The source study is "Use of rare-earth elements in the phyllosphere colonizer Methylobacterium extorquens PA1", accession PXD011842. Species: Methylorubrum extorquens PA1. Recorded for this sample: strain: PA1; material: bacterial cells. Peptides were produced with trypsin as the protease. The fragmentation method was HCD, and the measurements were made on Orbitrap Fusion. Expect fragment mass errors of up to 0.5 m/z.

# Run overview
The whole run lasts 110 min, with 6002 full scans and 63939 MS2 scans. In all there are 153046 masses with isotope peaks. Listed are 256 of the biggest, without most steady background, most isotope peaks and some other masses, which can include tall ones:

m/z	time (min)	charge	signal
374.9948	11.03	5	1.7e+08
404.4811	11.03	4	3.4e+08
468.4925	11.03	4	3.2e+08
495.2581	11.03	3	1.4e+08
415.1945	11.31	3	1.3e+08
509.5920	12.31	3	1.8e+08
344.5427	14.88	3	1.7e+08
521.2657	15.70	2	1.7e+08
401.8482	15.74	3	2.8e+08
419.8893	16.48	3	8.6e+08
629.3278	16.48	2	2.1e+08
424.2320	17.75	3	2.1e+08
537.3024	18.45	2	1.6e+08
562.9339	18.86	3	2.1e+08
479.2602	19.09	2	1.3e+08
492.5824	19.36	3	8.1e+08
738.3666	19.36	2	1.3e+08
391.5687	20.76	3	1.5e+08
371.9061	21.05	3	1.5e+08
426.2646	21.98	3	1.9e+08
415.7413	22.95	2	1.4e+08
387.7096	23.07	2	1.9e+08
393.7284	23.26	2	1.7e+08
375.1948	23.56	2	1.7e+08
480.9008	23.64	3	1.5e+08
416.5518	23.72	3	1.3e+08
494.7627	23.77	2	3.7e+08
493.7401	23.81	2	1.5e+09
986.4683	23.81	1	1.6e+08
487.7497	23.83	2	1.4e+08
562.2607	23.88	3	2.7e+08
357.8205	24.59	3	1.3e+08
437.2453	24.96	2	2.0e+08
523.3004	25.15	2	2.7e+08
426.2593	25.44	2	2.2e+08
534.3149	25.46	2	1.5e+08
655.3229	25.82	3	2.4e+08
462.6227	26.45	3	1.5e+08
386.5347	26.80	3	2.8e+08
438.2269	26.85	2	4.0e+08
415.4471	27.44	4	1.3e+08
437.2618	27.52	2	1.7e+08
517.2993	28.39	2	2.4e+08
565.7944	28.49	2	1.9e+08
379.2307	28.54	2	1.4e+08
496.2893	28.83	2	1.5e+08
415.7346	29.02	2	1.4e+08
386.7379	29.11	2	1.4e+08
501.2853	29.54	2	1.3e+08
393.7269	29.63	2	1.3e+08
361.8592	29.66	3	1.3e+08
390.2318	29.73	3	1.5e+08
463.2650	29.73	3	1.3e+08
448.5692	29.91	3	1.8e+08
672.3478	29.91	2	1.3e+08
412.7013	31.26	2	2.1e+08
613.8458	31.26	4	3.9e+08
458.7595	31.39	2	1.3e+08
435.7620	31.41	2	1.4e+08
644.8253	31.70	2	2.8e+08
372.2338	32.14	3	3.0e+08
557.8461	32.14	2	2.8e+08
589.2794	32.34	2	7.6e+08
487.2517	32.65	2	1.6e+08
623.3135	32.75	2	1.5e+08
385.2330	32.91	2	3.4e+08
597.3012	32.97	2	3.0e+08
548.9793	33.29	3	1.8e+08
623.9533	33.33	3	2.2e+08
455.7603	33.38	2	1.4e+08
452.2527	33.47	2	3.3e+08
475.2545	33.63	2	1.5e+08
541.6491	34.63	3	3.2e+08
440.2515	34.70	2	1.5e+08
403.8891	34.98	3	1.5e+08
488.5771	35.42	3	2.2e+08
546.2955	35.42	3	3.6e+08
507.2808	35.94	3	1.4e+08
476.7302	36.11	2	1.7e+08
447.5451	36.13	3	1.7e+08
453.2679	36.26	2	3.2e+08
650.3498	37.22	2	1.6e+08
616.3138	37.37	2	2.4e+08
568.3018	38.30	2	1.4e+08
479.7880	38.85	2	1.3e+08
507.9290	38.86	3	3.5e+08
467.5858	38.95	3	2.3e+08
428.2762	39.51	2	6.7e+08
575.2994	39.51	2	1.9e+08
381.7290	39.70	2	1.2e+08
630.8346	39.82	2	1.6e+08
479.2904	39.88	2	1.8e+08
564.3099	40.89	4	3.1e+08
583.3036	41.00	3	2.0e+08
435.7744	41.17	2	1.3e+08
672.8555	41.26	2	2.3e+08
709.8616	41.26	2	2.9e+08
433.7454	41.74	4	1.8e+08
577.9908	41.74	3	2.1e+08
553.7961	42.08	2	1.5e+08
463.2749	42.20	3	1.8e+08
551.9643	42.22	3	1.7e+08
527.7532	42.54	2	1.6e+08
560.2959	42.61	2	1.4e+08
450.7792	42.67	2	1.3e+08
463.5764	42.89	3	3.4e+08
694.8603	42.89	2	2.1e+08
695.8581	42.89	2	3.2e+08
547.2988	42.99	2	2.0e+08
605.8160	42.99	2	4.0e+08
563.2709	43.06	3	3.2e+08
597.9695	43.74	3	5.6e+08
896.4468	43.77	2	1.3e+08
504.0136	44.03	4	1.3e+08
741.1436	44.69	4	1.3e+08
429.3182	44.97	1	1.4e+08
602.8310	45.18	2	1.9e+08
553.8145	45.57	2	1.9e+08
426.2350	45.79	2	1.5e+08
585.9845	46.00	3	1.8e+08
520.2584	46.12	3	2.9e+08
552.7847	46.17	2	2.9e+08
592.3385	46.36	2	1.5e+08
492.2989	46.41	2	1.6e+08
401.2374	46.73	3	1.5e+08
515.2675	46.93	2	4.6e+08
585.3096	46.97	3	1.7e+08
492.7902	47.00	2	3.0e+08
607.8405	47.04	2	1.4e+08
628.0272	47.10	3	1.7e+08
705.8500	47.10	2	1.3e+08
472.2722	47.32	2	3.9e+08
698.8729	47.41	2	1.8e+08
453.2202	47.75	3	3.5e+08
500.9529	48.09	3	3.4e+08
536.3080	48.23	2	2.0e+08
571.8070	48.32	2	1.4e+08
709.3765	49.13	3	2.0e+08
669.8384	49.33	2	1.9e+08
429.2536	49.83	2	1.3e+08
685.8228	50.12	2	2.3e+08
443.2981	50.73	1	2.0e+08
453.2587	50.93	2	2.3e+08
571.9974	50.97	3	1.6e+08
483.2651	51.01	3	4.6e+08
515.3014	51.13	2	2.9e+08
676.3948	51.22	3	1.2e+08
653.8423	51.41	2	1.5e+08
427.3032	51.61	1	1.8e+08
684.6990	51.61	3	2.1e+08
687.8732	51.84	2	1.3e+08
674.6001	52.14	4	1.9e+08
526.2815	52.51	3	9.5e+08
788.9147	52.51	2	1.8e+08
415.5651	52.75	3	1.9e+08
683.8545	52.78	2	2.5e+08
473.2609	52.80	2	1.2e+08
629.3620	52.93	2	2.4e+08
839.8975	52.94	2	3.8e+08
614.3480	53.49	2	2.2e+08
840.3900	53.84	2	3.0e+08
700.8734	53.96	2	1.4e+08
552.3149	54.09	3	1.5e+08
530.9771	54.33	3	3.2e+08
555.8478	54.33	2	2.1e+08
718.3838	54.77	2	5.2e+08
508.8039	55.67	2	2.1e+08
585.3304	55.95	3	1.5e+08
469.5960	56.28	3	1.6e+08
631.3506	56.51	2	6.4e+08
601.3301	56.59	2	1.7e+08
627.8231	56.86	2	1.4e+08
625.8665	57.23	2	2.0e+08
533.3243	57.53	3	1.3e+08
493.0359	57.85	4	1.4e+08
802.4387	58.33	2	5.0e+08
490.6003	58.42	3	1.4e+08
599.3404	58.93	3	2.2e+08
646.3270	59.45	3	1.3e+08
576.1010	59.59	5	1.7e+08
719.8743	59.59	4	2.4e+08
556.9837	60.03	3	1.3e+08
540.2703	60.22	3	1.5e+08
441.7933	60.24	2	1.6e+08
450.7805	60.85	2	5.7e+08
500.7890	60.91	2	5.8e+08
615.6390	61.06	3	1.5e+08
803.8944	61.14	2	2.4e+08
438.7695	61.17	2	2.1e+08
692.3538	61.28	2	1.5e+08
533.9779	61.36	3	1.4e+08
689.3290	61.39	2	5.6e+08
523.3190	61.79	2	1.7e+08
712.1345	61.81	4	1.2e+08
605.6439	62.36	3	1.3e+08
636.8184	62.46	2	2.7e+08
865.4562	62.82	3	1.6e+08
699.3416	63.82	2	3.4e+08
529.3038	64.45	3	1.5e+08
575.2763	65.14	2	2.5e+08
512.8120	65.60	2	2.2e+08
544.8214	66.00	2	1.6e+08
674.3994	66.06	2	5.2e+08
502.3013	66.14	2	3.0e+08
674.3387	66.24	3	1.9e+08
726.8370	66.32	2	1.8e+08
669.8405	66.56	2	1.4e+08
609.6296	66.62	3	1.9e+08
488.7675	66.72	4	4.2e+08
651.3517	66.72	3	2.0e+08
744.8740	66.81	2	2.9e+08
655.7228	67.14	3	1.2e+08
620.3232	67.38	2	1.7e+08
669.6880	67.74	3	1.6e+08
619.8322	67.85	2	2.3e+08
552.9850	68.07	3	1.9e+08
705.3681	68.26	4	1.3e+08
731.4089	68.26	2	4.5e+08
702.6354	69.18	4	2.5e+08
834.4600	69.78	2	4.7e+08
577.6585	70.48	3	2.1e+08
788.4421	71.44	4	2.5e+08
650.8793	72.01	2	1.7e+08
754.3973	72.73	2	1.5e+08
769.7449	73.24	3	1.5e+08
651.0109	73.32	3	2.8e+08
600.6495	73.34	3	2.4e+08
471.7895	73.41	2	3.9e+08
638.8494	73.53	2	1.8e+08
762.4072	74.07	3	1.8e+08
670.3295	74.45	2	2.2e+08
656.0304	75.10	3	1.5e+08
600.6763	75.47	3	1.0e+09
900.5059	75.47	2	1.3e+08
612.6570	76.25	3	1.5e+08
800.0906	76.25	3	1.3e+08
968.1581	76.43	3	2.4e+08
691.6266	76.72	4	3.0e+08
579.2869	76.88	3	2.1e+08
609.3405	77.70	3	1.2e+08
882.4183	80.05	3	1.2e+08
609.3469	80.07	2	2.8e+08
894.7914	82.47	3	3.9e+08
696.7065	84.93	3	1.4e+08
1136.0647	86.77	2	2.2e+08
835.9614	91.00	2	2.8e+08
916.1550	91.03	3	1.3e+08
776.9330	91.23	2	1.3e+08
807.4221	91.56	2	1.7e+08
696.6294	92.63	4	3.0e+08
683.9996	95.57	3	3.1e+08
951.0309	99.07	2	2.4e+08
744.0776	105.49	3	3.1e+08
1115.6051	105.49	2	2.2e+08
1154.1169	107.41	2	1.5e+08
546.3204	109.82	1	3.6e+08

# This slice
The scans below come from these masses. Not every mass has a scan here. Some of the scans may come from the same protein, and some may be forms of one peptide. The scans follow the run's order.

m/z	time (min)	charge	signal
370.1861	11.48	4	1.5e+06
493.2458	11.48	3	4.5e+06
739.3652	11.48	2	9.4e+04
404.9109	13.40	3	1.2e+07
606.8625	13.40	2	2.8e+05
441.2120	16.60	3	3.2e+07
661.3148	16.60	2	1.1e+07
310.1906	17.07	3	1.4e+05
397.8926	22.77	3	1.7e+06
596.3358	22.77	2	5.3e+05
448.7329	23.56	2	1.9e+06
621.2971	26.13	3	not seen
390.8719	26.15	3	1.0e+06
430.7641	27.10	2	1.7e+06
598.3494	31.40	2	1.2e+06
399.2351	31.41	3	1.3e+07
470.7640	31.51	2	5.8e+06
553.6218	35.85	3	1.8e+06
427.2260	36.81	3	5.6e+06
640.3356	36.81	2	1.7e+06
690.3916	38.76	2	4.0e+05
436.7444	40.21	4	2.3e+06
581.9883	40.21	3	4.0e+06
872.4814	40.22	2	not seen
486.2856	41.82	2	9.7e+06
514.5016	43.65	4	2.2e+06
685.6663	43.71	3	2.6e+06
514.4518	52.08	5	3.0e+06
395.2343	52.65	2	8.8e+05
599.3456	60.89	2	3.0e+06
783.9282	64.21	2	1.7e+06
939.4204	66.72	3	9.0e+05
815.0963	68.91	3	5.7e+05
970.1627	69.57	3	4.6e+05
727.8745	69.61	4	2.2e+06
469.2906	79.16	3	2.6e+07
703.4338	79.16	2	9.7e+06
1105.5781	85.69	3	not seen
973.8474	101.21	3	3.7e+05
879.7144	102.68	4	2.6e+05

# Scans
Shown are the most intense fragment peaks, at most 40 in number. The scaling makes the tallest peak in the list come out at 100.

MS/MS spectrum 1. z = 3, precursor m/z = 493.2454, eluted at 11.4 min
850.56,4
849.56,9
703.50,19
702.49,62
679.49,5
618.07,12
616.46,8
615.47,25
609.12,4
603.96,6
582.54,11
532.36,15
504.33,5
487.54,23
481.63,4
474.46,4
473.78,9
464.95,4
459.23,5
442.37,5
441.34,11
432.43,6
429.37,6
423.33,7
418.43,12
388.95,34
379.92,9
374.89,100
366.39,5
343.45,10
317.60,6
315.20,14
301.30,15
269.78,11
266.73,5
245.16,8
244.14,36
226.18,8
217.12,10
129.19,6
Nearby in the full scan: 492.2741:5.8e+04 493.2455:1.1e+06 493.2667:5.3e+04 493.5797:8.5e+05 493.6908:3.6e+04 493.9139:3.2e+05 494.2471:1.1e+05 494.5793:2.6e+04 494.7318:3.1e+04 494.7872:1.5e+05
ID: RKSC(+57.02)PFSGENAPK 99%
Fragment ions: 226.18 is y2-18, 244.14 is y2, 266.73 is b4(2+), 315.20 is y3 or b5(2+), 379.92 is b6-18(2+), 388.95 is b6(2+), 423.33 is b7-18(2+), 429.37 is y4, 432.43 is b7(2+), 441.34 is y12(3+), 464.95 is y9-18(2+), 473.78 is y9(2+), 487.54 is parent-18(3+), 504.33 is a4, 532.36 is b4, 582.54 is b10(2+), 615.47 is y6, 616.46 is y6 iso1, 618.07 is b11(2+), 702.49 is y7, 703.50 is y7 iso1, 849.56 is y8, 850.56 is y8 iso1

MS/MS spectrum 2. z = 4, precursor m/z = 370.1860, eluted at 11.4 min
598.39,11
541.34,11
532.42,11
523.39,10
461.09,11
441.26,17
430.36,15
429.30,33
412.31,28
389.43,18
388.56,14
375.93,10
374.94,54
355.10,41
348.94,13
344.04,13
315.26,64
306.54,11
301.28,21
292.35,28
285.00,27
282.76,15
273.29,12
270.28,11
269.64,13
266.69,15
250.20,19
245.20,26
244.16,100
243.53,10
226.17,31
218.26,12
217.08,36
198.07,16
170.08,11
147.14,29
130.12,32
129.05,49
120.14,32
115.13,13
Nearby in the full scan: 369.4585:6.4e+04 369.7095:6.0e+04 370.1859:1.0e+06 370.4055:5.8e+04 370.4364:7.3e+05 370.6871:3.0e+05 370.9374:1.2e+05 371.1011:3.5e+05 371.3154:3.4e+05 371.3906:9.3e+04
The same neutral mass as scan 1, at another charge and at about the same time. Shared peaks include that scan's b4, b4(2+), y2 and y4.
ID: RKSC(+57.02)PFSGENAPK 99%
Fragment ions: 120.14 is Imm-F, 129.05 is a1 or y1-18, 147.14 is y1, 226.17 is y2-18, 244.16 is y2, 266.69 is b4(2+), 315.26 is y3, 429.30 is y4, 461.09 is b8(2+), 532.42 is b4

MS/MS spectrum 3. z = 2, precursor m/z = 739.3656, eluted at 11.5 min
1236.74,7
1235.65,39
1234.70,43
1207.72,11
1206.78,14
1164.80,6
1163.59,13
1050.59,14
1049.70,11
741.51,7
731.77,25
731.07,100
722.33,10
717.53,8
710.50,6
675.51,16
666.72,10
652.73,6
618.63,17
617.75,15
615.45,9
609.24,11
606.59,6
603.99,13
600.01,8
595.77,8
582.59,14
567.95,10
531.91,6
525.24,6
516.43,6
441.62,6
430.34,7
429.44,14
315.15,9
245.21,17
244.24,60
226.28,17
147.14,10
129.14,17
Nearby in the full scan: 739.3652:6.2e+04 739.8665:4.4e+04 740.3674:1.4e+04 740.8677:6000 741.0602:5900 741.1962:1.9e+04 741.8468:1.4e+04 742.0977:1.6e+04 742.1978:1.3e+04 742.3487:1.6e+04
The same neutral mass as scan 2, in a different charge state and at about the same time. Shared peaks include that scan's y1, y2, y3 and y4.
ID: RKSC(+57.02)PFSGENAPK 99%
Fragment ions: 129.14 is a1 or y1-18, 147.14 is y1, 226.28 is y2-18, 244.24 is y2, 315.15 is y3, 429.44 is y4, 516.43 is b9-18(2+), 525.24 is b9(2+), 582.59 is b10(2+), 615.45 is y6, 617.75 is b11(2+), 666.72 is b12(2+), 1049.70 is b9, 1163.59 is b10, 1234.70 is b11, 1235.65 is b11 iso1

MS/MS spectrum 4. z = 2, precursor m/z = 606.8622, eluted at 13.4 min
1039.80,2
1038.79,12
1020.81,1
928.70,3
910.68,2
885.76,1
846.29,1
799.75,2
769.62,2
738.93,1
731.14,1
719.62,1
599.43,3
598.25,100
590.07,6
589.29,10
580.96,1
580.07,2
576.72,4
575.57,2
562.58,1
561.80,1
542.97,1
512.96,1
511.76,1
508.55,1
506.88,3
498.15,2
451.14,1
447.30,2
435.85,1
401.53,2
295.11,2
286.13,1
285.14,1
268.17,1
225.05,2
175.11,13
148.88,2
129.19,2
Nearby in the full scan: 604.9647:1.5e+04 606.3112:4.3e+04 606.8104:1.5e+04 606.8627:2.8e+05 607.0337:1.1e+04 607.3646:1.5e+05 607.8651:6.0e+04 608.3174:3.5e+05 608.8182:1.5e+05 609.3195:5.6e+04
ID: QRELAQAIKR 99%
Fragment ions: 175.11 is y1, 598.25 is parent-18(2+), 769.62 is a7, 799.75 is y7, 928.70 is y8, 1038.79 is b9, 1039.80 is b9 iso1

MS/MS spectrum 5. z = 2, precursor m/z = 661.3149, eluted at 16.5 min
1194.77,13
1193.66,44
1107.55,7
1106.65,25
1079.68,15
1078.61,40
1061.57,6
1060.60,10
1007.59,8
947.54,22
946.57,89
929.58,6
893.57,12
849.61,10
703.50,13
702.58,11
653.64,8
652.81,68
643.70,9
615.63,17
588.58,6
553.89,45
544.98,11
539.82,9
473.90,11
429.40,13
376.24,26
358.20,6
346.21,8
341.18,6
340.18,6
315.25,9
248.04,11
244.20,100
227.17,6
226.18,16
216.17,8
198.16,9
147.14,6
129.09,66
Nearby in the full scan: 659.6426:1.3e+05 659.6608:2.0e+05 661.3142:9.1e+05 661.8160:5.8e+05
Against scan 1, this peptide measures about 156.10 Da lighter. The peaks in common include that scan's y2, y4, y6, y7, y8 and y9(2+). Moved by the same mass, divided by the ion's charge: that scan's b4 to 376.24 (b3 here), b11(2+) to 539.82 (b10(2+) here).
ID: KSC(+57.02)PFSGENAPK 99%
Fragment ions: 129.09 is y1-18, 147.14 is y1, 198.16 is b2-18, 216.17 is b2, 226.18 is y2-18, 244.20 is y2, 315.25 is y3, 358.20 is b3-18, 376.24 is b3, 429.40 is y4, 473.90 is y9(2+), 539.82 is b10(2+), 544.98 is y10-18(2+), 553.89 is y10(2+), 615.63 is y6, 702.58 is y7, 849.61 is y8, 893.57 is b8, 929.58 is y9-17, 946.57 is y9, 947.54 is y9 iso1, 1007.59 is b9, 1060.60 is b10-18, 1078.61 is b10, 1079.68 is b10 iso1, 1106.65 is y10, 1107.55 is y10 iso1, 1193.66 is y11, 1194.77 is y11 iso1

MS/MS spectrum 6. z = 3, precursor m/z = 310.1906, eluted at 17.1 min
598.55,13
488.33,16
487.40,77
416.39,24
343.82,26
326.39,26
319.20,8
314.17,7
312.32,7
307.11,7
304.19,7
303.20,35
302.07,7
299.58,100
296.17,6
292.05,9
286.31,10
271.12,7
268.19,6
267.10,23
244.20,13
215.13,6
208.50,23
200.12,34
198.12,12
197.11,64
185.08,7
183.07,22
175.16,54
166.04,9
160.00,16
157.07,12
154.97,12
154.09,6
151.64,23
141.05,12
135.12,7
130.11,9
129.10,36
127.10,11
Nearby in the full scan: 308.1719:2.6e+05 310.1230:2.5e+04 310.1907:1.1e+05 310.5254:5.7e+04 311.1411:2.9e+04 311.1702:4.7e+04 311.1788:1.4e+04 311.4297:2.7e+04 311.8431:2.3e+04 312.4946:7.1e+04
ID: ELAQAIKR 99%
Fragment ions: 157.07 is y1-18, 175.16 is y1, 215.13 is a2, 244.20 is y4(2+), 286.31 is a3 or y2-17, 296.17 is b3-18, 303.20 is y2, 314.17 is b3, 343.82 is y6(2+), 416.39 is y3, 487.40 is y4, 488.33 is y4 iso1

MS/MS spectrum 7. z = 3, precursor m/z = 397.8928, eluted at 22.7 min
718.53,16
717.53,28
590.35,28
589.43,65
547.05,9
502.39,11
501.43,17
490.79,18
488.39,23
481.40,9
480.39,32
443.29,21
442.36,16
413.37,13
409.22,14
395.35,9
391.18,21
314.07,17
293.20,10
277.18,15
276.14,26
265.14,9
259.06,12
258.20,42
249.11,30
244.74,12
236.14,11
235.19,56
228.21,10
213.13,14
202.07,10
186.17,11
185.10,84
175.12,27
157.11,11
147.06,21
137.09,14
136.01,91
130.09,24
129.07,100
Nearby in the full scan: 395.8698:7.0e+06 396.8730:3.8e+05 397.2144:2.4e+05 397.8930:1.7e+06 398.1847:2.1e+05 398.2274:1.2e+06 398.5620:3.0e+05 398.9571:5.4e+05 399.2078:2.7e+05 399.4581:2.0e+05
ID: VIYVKPTDEK 99%
Fragment ions: 129.07 is y1-18, 136.01 is Imm-Y, 147.06 is y1, 185.10 is a2, 213.13 is b2, 276.14 is y2, 293.20 is b5-18(2+), 391.18 is y3, 409.22 is y7(2+), 547.05 is y9(2+), 589.43 is y5, 590.35 is y5 iso1

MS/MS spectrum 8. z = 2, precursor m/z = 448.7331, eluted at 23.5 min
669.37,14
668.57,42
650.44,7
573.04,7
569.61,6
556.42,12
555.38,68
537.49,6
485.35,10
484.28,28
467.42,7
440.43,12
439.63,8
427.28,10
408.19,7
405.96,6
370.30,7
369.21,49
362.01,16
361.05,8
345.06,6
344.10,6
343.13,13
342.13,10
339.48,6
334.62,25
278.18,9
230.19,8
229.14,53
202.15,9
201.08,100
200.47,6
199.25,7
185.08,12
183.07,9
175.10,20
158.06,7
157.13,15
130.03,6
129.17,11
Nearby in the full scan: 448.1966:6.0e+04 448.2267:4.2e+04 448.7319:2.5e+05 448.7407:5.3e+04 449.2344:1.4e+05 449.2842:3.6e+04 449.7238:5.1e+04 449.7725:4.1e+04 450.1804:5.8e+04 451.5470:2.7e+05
ID: DLLADGHR 99%
Fragment ions: 157.13 is y1-18, 175.10 is y1, 201.08 is a2, 229.14 is b2, 278.18 is y5(2+), 334.62 is y6(2+), 342.13 is b3, 369.21 is y3, 370.30 is y3 iso1, 439.63 is parent-18(2+), 484.28 is y4, 485.35 is y4 iso1, 555.38 is y5, 556.42 is y5 iso1, 650.44 is y6-18, 668.57 is y6

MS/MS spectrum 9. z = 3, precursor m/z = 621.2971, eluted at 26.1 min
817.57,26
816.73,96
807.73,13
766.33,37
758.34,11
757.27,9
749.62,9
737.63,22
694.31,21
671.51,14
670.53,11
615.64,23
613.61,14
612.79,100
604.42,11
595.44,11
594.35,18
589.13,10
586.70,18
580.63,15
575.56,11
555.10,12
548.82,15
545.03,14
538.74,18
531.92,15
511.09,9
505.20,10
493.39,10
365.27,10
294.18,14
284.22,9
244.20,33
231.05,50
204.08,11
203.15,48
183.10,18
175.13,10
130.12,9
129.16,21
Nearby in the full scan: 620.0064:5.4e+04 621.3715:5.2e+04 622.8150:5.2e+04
ID: TETGSGTASERDPLSEPK 90%
Fragment ions: 129.16 is y1-18, 203.15 is a2, 231.05 is b2, 244.20 is y2, 511.09 is y15(3+), 615.64 is parent-18(3+), 670.53 is y6, 694.31 is y13(2+), 737.63 is y14(2+), 766.33 is y15(2+), 816.73 is y16(2+)

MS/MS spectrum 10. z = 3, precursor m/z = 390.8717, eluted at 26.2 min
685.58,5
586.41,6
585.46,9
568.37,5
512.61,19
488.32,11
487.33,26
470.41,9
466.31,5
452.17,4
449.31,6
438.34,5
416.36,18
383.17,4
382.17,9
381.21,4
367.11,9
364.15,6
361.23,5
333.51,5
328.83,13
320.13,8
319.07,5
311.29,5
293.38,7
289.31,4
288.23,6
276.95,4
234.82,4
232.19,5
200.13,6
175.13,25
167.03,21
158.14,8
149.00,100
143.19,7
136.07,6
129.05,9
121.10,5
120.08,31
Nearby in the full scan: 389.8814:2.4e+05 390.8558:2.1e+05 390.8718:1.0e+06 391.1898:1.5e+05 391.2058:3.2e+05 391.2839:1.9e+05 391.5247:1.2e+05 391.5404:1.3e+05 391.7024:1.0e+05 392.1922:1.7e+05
ID: FAHNDVAQLR 99%
Fragment ions: 120.08 is Imm-F, 158.14 is y1-17, 175.13 is y1, 288.23 is y2, 416.36 is y3, 487.33 is y4, 488.32 is y4 iso1, 512.61 is y9(2+)

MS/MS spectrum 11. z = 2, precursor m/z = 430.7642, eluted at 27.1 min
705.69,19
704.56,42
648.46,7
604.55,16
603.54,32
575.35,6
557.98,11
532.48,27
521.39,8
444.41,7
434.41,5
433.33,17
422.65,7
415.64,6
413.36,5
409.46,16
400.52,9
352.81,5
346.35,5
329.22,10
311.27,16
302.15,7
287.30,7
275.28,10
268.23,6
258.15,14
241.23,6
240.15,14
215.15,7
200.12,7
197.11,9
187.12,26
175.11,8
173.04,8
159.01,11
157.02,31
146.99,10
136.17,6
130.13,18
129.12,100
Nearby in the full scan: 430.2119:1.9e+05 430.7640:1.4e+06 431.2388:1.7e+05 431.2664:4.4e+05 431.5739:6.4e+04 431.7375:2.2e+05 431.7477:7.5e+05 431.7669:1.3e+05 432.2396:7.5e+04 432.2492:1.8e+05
ID: (+43.01)-ITAVSAKK 85% / something else 15%
Fragment ions: 129.12 is a1, 146.99 is y1, 157.02 is b1, 240.15 is b2-18, 258.15 is b2, 275.28 is y2, 302.15 is y6(2+), 311.27 is b3-18, 329.22 is b3, 346.35 is y3, 352.81 is y7(2+), 433.33 is y4, 434.41 is y4 iso1, 532.48 is y5, 603.54 is y6, 604.55 is y6 iso1, 704.56 is y7, 705.69 is y7 iso1

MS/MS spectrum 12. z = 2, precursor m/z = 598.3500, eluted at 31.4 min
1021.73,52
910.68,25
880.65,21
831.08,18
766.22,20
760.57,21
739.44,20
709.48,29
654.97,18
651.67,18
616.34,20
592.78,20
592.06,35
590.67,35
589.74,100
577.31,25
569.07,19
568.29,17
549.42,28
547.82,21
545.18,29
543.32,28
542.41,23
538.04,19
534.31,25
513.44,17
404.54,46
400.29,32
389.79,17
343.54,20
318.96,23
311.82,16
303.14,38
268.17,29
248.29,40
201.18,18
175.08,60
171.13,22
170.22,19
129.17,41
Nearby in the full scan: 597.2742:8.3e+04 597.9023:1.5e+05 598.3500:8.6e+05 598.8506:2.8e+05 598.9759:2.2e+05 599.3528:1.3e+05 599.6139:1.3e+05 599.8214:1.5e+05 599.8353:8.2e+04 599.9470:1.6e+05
ID: (-17.03)-QRELAQAIKR 95%
Fragment ions: 175.08 is y1, 268.17 is b2, 303.14 is y2, 400.29 is y7(2+), 589.74 is parent-18(2+), 709.48 is b6, 1021.73 is b9

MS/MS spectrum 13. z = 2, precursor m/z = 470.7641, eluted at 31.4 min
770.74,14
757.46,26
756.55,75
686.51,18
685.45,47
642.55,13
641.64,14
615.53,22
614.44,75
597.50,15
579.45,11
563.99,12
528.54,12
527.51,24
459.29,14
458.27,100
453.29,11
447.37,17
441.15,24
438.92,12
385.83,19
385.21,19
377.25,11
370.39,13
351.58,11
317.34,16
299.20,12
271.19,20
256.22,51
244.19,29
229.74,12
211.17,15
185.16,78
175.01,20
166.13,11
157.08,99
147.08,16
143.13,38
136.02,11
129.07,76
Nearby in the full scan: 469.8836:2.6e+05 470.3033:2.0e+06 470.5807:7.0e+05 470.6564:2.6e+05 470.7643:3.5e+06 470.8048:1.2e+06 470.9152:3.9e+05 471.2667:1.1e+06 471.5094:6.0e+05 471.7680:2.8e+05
ID: ALAAGVPGER 99%
Fragment ions: 157.08 is a2 or y1-18, 185.16 is b2, 256.22 is b3, 458.27 is y4, 459.29 is y4 iso1, 614.44 is y6, 615.53 is y6 iso1, 685.45 is y7, 686.51 is y7 iso1, 756.55 is y8, 757.46 is y8 iso1

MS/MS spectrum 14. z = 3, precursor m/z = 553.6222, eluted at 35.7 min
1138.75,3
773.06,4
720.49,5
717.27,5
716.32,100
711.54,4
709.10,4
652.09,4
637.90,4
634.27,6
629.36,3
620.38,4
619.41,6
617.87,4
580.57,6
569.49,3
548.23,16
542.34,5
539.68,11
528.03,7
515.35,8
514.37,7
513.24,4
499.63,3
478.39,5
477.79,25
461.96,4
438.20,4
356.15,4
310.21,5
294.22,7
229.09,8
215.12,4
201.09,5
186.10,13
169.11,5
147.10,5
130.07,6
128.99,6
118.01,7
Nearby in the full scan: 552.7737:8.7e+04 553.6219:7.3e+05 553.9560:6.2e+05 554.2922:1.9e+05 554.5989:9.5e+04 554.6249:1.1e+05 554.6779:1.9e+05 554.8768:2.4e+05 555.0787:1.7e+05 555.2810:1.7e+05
ID: no reliable match

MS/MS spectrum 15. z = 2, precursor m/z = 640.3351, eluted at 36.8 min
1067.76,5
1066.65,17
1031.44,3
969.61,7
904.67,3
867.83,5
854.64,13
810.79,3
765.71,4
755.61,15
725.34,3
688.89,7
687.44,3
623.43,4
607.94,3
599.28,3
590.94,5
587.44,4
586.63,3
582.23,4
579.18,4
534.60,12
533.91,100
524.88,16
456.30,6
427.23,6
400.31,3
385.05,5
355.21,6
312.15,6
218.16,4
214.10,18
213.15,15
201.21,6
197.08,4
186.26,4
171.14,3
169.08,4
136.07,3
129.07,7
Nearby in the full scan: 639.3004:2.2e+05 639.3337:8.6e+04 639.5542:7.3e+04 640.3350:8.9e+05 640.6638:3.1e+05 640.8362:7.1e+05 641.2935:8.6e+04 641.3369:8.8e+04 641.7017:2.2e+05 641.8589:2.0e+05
ID: VNPDVDALTHAK 99%
Fragment ions: 129.07 is y1-18, 186.26 is a2, 197.08 is b2-17, 201.21 is y2-17, 214.10 is b2, 218.16 is y2, 355.21 is y3, 456.30 is y4, 524.88 is y10-18(2+), 533.91 is y10(2+), 590.94 is y11(2+), 755.61 is y7, 854.64 is y8, 969.61 is y9, 1066.65 is y10, 1067.76 is y10 iso1

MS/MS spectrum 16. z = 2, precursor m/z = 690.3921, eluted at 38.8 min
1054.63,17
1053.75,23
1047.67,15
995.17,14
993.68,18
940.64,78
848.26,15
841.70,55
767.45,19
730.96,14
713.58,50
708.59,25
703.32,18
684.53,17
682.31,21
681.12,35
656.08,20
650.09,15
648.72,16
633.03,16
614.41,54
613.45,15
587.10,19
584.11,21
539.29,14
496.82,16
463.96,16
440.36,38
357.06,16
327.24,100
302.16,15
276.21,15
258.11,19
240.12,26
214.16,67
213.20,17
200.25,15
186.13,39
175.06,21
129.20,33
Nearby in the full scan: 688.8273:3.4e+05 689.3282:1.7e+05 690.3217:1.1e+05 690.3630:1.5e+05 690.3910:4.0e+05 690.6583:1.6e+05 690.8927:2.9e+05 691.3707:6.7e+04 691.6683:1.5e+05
ID: NVLIVQVSNHTR 99%
Fragment ions: 175.06 is y1, 186.13 is a2, 214.16 is b2, 276.21 is y2, 327.24 is b3, 440.36 is b4, 539.29 is b5, 584.11 is y10(2+), 614.41 is y5, 681.12 is parent-18(2+), 713.58 is y6, 841.70 is y7, 940.64 is y8, 1053.75 is y9, 1054.63 is y9 iso1

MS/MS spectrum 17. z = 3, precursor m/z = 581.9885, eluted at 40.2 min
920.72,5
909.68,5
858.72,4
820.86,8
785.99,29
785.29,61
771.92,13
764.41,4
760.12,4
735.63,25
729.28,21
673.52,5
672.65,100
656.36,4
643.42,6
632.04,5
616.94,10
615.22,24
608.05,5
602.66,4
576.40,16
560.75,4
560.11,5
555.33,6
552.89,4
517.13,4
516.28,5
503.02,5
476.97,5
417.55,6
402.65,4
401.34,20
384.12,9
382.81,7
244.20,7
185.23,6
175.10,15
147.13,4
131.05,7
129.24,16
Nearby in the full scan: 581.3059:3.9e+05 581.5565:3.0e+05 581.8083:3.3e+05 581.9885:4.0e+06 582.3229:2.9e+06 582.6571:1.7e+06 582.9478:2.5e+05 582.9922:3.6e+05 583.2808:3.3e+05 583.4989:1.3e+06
ID: SAVVRPRPSYDDLIR 90%
Fragment ions: 131.05 is a2, 175.10 is y1, 384.12 is b7(2+) or y3-17, 401.34 is y3, 516.28 is y4, 576.40 is parent-18(3+), 615.22 is b11(2+), 672.65 is b12(2+), 729.28 is b13(2+), 785.29 is b14(2+)

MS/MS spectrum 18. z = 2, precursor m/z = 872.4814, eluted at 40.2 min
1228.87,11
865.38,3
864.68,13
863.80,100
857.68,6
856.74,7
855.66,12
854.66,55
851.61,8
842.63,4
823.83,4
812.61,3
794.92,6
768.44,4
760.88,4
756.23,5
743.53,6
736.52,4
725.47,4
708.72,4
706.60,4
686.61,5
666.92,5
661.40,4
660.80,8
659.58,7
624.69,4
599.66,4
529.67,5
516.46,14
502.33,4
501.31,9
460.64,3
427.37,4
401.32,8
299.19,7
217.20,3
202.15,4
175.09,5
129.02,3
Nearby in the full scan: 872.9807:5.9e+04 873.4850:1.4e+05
Same neutral mass as scan 17, in a different charge state and at about the same time. The peaks in common include scan 17's y1, y3 and y4.
ID: SAVVRPRPSYDDLIR 85% / something else 15%
Fragment ions: 175.09 is y1, 401.32 is y3, 516.46 is y4, 863.80 is parent-18(2+), 1228.87 is b11

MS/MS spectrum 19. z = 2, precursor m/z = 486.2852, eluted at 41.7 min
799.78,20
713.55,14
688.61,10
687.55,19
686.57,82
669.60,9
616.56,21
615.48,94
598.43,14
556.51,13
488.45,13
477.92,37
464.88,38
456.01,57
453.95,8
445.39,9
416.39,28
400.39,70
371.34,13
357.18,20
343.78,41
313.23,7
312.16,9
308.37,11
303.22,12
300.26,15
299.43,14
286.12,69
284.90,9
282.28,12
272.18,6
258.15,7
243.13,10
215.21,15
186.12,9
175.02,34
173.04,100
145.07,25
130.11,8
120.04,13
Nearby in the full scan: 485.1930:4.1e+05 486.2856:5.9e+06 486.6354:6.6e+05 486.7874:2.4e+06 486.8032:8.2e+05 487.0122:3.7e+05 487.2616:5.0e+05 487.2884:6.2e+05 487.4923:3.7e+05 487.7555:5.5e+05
Against scan 6, this peptide measures about 43.01 Da heavier. Recurring here: that scan's y1, y2, y3 and y6(2+). Moved by the same mass: that scan's b3 to 357.18.
ID: (+43.01)-ELAQAIKR 90%
Fragment ions: 145.07 is a1, 173.04 is b1, 175.02 is y1, 258.15 is a2, 286.12 is b2, 303.22 is y2, 308.37 is y5(2+), 343.78 is y6(2+), 357.18 is b3, 400.39 is y7(2+), 416.39 is y3, 556.51 is b5, 598.43 is y5-17, 615.48 is y5, 616.56 is y5 iso1, 669.60 is b6 or y6-17, 686.57 is y6, 687.55 is y6 iso1, 799.78 is y7

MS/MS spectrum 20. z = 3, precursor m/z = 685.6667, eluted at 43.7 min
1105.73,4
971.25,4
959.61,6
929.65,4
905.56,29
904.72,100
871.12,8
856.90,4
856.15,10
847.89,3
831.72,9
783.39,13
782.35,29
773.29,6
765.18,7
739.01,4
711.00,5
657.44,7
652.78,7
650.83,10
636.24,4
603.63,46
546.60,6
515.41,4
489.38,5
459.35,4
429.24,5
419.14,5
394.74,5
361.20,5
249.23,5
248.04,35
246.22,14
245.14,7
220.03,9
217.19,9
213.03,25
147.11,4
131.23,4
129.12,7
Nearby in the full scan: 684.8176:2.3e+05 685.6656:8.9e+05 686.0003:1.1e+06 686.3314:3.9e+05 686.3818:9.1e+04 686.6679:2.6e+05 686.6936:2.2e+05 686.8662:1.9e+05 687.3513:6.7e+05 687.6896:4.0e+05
ID: SC(+57.02)PFSGENAPKIDYKDVK 99%
Fragment ions: 129.12 is y1-18, 147.11 is y1, 220.03 is a2, 245.14 is y4(2+), 246.22 is y2, 248.04 is b2, 361.20 is y3, 489.38 is y4, 515.41 is b10-18(2+), 603.63 is y16(3+), 636.24 is b6, 650.83 is y17-18(3+), 739.01 is y13(2+), 765.18 is b7, 782.35 is y14(2+), 847.89 is b15(2+), 856.15 is y15(2+), 904.72 is y16(2+), 1105.73 is y9

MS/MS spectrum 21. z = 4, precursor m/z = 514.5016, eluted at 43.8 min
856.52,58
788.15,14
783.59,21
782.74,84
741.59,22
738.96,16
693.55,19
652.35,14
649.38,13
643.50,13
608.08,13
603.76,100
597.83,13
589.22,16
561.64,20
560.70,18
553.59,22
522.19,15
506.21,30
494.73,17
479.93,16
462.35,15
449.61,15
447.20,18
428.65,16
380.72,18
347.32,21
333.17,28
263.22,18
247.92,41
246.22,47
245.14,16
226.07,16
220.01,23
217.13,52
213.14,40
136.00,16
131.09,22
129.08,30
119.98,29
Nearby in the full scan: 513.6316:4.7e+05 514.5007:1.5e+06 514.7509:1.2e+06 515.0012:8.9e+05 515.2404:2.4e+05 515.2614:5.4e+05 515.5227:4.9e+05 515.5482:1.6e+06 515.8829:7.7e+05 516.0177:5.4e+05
Same neutral mass as scan 20, at another charge and at about the same time. The peaks in common include scan 20's b2, y2, y4(2+), y13(2+), y14(2+) and y16(3+).
ID: SC(+57.02)PFSGENAPKIDYKDVK 90%
Fragment ions: 119.98 is Imm-F, 129.08 is y1-18, 136.00 is Imm-Y, 220.01 is a2, 245.14 is y4(2+), 246.22 is y2, 247.92 is b2, 522.19 is y14(3+), 553.59 is y9(2+), 589.22 is y10(2+), 603.76 is y16(3+), 652.35 is y5, 693.55 is b13-18(2+), 738.96 is y13(2+), 782.74 is y14(2+)

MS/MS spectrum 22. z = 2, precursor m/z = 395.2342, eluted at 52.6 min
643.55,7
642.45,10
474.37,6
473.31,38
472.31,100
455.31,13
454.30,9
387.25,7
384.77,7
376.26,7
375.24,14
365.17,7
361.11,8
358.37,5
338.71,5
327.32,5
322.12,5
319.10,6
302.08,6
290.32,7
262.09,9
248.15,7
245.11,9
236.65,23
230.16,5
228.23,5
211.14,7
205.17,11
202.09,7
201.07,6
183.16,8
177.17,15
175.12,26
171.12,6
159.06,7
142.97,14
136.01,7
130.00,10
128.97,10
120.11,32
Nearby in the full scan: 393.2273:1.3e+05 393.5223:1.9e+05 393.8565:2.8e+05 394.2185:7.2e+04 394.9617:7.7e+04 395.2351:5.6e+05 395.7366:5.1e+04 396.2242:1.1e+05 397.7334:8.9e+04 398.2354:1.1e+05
ID: FGIPISR 99%
Fragment ions: 175.12 is y1, 177.17 is a2, 205.17 is b2, 236.65 is y4(2+), 245.11 is y2-17, 262.09 is y2, 290.32 is a3, 375.24 is y3, 454.30 is y4-18, 455.31 is y4-17, 472.31 is y4, 473.31 is y4 iso1, 642.45 is y6

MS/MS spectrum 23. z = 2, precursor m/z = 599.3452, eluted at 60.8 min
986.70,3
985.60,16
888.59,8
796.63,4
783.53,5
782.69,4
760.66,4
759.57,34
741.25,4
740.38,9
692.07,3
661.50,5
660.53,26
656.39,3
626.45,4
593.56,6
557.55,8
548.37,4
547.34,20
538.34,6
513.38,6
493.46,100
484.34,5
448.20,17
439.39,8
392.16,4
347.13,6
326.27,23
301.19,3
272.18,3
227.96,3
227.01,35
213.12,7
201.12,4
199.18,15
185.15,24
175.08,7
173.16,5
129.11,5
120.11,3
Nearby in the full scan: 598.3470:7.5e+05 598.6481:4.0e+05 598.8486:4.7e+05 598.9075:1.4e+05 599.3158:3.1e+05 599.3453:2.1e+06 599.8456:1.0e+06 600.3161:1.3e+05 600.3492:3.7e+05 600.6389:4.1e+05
ID: LVPEVLVTGDR 99%
Fragment ions: 175.08 is y1, 185.15 is a2, 213.12 is b2, 272.18 is y2-18, 347.13 is y3, 439.39 is b4, 448.20 is y4, 493.46 is y9(2+), 538.34 is b5, 547.34 is y5, 548.37 is y5 iso1, 660.53 is y6, 661.50 is y6 iso1, 759.57 is y7, 760.66 is y7 iso1, 888.59 is y8, 985.60 is y9, 986.70 is y9 iso1

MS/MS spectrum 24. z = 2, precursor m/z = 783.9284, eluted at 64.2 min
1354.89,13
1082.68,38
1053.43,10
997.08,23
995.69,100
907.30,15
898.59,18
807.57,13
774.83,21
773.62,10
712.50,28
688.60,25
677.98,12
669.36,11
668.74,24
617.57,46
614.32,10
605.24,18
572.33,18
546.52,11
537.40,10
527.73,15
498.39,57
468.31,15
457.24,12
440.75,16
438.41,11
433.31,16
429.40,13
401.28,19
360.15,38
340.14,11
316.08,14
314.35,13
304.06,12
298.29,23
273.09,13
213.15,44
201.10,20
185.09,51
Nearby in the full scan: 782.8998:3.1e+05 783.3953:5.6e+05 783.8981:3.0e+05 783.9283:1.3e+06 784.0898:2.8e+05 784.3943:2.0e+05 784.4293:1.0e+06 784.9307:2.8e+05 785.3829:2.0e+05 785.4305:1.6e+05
ID: LVTGNSPPLAALEER 99%
Fragment ions: 185.09 is a2, 213.15 is b2, 304.06 is y2, 314.35 is b3, 401.28 is y7(2+), 433.31 is y3, 457.24 is a5, 468.31 is b5-17, 498.39 is y9(2+), 546.52 is y4, 572.33 is b6, 617.57 is y5, 669.36 is b7, 677.98 is y13(2+), 688.60 is y6, 774.83 is parent-18(2+), 898.59 is y8, 995.69 is y9, 1082.68 is y10, 1354.89 is y13

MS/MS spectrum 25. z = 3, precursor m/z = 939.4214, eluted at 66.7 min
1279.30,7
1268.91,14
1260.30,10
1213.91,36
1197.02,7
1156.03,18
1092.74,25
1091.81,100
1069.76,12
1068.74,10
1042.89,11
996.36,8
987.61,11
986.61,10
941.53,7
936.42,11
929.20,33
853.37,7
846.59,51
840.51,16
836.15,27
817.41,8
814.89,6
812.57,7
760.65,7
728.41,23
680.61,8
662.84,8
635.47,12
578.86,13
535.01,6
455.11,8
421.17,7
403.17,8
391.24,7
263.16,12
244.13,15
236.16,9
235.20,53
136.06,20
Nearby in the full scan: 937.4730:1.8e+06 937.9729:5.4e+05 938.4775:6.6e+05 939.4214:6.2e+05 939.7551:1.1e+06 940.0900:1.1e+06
ID: YVQDEPLDWGC(+57.02)AADRTQEDTTAFK 90%
Fragment ions: 136.06 is Imm-Y, 235.20 is a2, 263.16 is b2, 391.24 is b3, 635.47 is b5, 728.41 is y19(3+), 817.41 is a7, 836.15 is y15(2+), 929.20 is y16(2+), 986.61 is y17(2+), 1042.89 is y18(2+), 1091.81 is y19(2+), 1156.03 is y20(2+), 1213.91 is y21(2+)

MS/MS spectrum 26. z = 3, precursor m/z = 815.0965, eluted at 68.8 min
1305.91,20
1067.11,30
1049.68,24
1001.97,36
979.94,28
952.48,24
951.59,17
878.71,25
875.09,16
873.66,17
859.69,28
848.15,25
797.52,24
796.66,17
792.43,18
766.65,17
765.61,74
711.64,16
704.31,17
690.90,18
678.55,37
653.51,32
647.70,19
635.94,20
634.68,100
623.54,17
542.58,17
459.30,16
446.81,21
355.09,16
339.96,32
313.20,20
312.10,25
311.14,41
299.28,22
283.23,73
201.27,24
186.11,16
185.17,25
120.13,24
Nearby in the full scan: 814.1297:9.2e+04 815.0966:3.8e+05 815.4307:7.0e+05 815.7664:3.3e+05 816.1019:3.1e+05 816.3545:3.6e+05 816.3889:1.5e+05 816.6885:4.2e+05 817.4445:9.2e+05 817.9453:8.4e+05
ID: FYITNSGLQNPTGATLSPVAVHR 90%
Fragment ions: 283.23 is a2, 339.96 is y6(2+), 653.51 is y13(2+), 678.55 is y6, 765.61 is y7, 766.65 is y7 iso1, 859.69 is y17(2+), 878.71 is y8, 1305.91 is y13

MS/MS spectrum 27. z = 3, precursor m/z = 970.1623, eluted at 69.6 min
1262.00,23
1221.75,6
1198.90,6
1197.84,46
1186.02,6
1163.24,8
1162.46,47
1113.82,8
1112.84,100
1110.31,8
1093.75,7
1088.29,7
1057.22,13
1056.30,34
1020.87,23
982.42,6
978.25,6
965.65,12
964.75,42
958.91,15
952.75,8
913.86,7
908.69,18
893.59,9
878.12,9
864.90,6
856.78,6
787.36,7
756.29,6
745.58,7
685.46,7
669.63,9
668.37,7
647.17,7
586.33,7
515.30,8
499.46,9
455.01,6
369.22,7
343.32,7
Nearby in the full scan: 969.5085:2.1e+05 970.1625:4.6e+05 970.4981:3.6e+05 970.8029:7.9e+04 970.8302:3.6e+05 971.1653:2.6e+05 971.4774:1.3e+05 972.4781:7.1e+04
ID: ANSNQAVLATLAHQGAGMDIVSEGELRR 90%
Fragment ions: 369.22 is b4-18, 515.30 is b5, 586.33 is b6, 647.17 is y18(3+), 668.37 is b7-17, 685.46 is b7, 745.58 is y14(2+), 878.12 is y16(2+), 908.69 is y26(3+), 982.42 is b20(2+), 1020.87 is y19(2+), 1056.30 is y20(2+), 1112.84 is y21(2+), 1162.46 is y22(2+), 1197.84 is y23(2+), 1262.00 is y24(2+)

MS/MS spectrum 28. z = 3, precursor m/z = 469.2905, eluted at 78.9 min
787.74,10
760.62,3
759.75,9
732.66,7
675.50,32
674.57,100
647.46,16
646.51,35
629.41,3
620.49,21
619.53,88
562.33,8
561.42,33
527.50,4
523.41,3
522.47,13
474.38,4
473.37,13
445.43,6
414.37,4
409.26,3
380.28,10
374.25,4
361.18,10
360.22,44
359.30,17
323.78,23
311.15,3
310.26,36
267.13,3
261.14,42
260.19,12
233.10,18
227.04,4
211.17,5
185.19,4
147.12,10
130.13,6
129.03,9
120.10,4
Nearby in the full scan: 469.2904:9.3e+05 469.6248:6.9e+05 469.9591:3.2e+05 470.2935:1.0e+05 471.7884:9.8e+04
ID: SRFLGLLPYVIK 99%
Fragment ions: 120.10 is Imm-F, 147.12 is y1, 260.19 is y2, 310.26 is y5(2+), 359.30 is y3, 374.25 is b3-17, 522.47 is y4, 523.41 is y4 iso1, 561.42 is b5, 562.33 is b5 iso1, 619.53 is y5, 620.49 is y5 iso1, 674.57 is b6, 675.50 is b6 iso1, 732.66 is y6, 787.74 is b7

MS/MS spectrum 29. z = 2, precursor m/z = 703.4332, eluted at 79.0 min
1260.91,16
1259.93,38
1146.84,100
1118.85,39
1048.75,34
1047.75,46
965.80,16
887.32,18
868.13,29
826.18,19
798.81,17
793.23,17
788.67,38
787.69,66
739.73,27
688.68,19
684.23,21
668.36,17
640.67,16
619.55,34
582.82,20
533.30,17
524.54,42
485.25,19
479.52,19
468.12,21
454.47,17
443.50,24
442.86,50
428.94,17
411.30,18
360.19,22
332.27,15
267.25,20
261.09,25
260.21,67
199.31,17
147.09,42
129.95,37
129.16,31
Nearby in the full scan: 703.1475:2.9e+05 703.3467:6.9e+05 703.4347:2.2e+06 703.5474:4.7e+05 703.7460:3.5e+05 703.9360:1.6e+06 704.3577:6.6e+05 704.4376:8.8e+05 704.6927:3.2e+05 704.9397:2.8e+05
Same neutral mass as scan 28, at another charge and at about the same time. The peaks in common include that scan's b7, y1, y2 and y5.
ID: SRFLGLLPYVIK 90%
Fragment ions: 129.16 is y1-18, 147.09 is y1, 260.21 is y2, 442.86 is b8(2+), 524.54 is b9(2+), 619.55 is y5, 787.69 is b7, 788.67 is b7 iso1, 1047.75 is b9, 1048.75 is b9 iso1, 1146.84 is b10, 1259.93 is b11, 1260.91 is b11 iso1

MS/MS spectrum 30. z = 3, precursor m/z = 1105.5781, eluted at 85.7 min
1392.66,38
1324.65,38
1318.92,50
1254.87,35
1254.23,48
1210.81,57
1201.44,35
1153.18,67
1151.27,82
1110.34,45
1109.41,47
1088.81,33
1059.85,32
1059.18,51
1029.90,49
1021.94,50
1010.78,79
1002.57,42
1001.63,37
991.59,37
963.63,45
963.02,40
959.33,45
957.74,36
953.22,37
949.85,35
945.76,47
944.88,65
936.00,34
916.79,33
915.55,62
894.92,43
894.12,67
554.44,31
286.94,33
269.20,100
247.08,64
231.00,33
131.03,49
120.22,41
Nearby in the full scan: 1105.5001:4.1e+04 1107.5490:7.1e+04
ID: no reliable match

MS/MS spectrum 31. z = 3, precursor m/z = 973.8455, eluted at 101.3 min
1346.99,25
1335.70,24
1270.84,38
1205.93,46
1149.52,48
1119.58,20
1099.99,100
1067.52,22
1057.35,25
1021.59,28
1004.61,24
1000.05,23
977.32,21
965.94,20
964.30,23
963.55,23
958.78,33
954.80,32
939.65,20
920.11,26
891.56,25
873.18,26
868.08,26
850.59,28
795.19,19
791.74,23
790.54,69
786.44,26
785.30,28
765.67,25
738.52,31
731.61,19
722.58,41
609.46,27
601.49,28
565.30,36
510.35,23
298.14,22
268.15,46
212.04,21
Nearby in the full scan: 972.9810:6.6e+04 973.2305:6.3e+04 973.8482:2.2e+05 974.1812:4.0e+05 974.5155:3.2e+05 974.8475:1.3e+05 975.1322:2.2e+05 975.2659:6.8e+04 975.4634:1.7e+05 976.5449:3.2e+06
ID: LPGLEIVGVDAHIGSQITDLTPFDNAAR 90%
Fragment ions: 268.15 is b3, 510.35 is b5, 601.49 is b12(2+), 722.58 is b7, 731.61 is y13(2+), 785.30 is b16-18(2+), 790.54 is y7, 791.74 is y7 iso1, 850.59 is b17(2+) or a9, 891.56 is y8, 958.78 is b19(2+), 964.30 is y18(2+), 1004.61 is y9, 1021.59 is y19(2+), 1099.99 is y21(2+), 1119.58 is y10, 1149.52 is y22(2+), 1205.93 is y23(2+)

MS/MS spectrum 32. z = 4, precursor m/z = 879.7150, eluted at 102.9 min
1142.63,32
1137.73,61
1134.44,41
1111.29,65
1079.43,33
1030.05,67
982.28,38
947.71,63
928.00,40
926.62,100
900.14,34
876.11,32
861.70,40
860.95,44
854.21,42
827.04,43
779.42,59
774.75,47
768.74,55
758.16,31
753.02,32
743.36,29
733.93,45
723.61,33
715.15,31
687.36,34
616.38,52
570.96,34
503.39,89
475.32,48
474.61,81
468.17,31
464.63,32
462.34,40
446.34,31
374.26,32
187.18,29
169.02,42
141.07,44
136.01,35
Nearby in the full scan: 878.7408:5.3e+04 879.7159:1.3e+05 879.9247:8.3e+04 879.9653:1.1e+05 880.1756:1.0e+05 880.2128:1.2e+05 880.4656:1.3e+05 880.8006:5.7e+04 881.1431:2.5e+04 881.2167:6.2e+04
ID: ANPEALAQHFGLPVERGPDEIVDLPAYLGLTGR 90%
Fragment ions: 136.01 is Imm-Y, 446.34 is y4, 503.39 is y5, 616.38 is y6, 723.61 is b14(2+), 779.42 is y7, 947.71 is y9, 1079.43 is b10, 1111.29 is y31(3+), 1134.44 is y21(2+)

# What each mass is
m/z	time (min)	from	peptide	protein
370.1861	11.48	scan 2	RKSC(+57.02)PFSGENAPK	rpsR
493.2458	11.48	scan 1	RKSC(+57.02)PFSGENAPK	rpsR
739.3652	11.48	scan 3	RKSC(+57.02)PFSGENAPK	rpsR
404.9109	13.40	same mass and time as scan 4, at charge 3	QRELAQAIKR	rpsR
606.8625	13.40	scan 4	QRELAQAIKR	rpsR
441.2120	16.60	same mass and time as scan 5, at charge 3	KSC(+57.02)PFSGENAPK	rpsR
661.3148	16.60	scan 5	KSC(+57.02)PFSGENAPK	rpsR
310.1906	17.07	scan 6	ELAQAIKR	rpsR
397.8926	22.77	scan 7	VIYVKPTDEK	lysA
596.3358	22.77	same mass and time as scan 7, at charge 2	VIYVKPTDEK	lysA
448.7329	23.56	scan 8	DLLADGHR	lysA
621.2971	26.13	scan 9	TETGSGTASERDPLSEPK	Dihydropteroate synthase (A0A1S1P4V2)
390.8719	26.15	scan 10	FAHNDVAQLR	Mext_0857 (or a close relative)
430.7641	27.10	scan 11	(+43.01)-ITAVSAKK	rpsR
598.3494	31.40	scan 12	(-17.03)-QRELAQAIKR	rpsR
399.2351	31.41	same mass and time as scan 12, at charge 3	(-17.03)-QRELAQAIKR	rpsR
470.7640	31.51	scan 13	ALAAGVPGER	lysA
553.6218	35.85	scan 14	not assigned	-
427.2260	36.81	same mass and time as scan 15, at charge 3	VNPDVDALTHAK	lysA
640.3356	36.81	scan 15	VNPDVDALTHAK	lysA
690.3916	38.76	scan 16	NVLIVQVSNHTR	Dihydropteroate synthase (A0A1S1P4V2)
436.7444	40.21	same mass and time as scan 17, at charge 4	SAVVRPRPSYDDLIR	lysA
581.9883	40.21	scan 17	SAVVRPRPSYDDLIR	lysA
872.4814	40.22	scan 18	SAVVRPRPSYDDLIR	lysA
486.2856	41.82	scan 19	(+43.01)-ELAQAIKR	rpsR
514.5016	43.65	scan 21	SC(+57.02)PFSGENAPKIDYKDVK	rpsR
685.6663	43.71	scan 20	SC(+57.02)PFSGENAPKIDYKDVK	rpsR
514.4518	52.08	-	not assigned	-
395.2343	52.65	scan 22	FGIPISR	lysA
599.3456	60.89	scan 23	LVPEVLVTGDR	lysA
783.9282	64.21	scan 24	LVTGNSPPLAALEER	Mext_0857 (or a close relative)
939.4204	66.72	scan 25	YVQDEPLDWGC(+57.02)AADRTQEDTTAFK	Dihydropteroate synthase (A0A1S1P4V2)
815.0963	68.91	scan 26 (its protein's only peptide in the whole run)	FYITNSGLQNPTGATLSPVAVHR	8-amino-7-oxononanoate synthase (A0AAX3WLV9) (rests on one peptide)
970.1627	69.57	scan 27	ANSNQAVLATLAHQGAGMDIVSEGELRR	lysA
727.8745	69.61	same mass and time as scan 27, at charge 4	ANSNQAVLATLAHQGAGMDIVSEGELRR	lysA
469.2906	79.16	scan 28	SRFLGLLPYVIK	rpsR
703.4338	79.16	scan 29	SRFLGLLPYVIK	rpsR
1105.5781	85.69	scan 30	not assigned	-
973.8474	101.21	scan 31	LPGLEIVGVDAHIGSQITDLTPFDNAAR	lysA
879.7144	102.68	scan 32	ANPEALAQHFGLPVERGPDEIVDLPAYLGLTGR	Dihydropteroate synthase (A0A1S1P4V2)

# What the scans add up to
- Scans 1, 2, 3, 4, 5, 6, 11, 12, 19, 20, 21, 28 and 29: 7 peptides of Small ribosomal subunit protein bS18 (rpsR, A9W8G3, Methylorubrum extorquens). These scans cover residues 19-38 and 55-84 of its 84 residues.
- Scans 7, 8, 13, 15, 17, 18, 22, 23, 27 and 31: 9 peptides of Diaminopimelate decarboxylase (lysA, A0A1S1NZ40, Methylorubrum extorquens). These scans cover residues 61-98, 150-161, 171-177, 188-215, 223-230, 291-300 and 388-413 of its 422 residues.
- Scans 9, 16, 25 and 32: 4 peptides of Dihydropteroate synthase (BK022_17680, A0A1S1P4V2, Methylorubrum extorquens). These scans cover residues 72-104, 303-314, 431-454 and 491-508 of its 524 residues.
- Scans 10 and 24: 2 peptides of 8-amino-7-oxononanoate synthase (Mext_0857, A9W106, Methylorubrum extorquens). These scans cover residues 84-98 and 156-165 of its 383 residues. Each could also come from a close relative.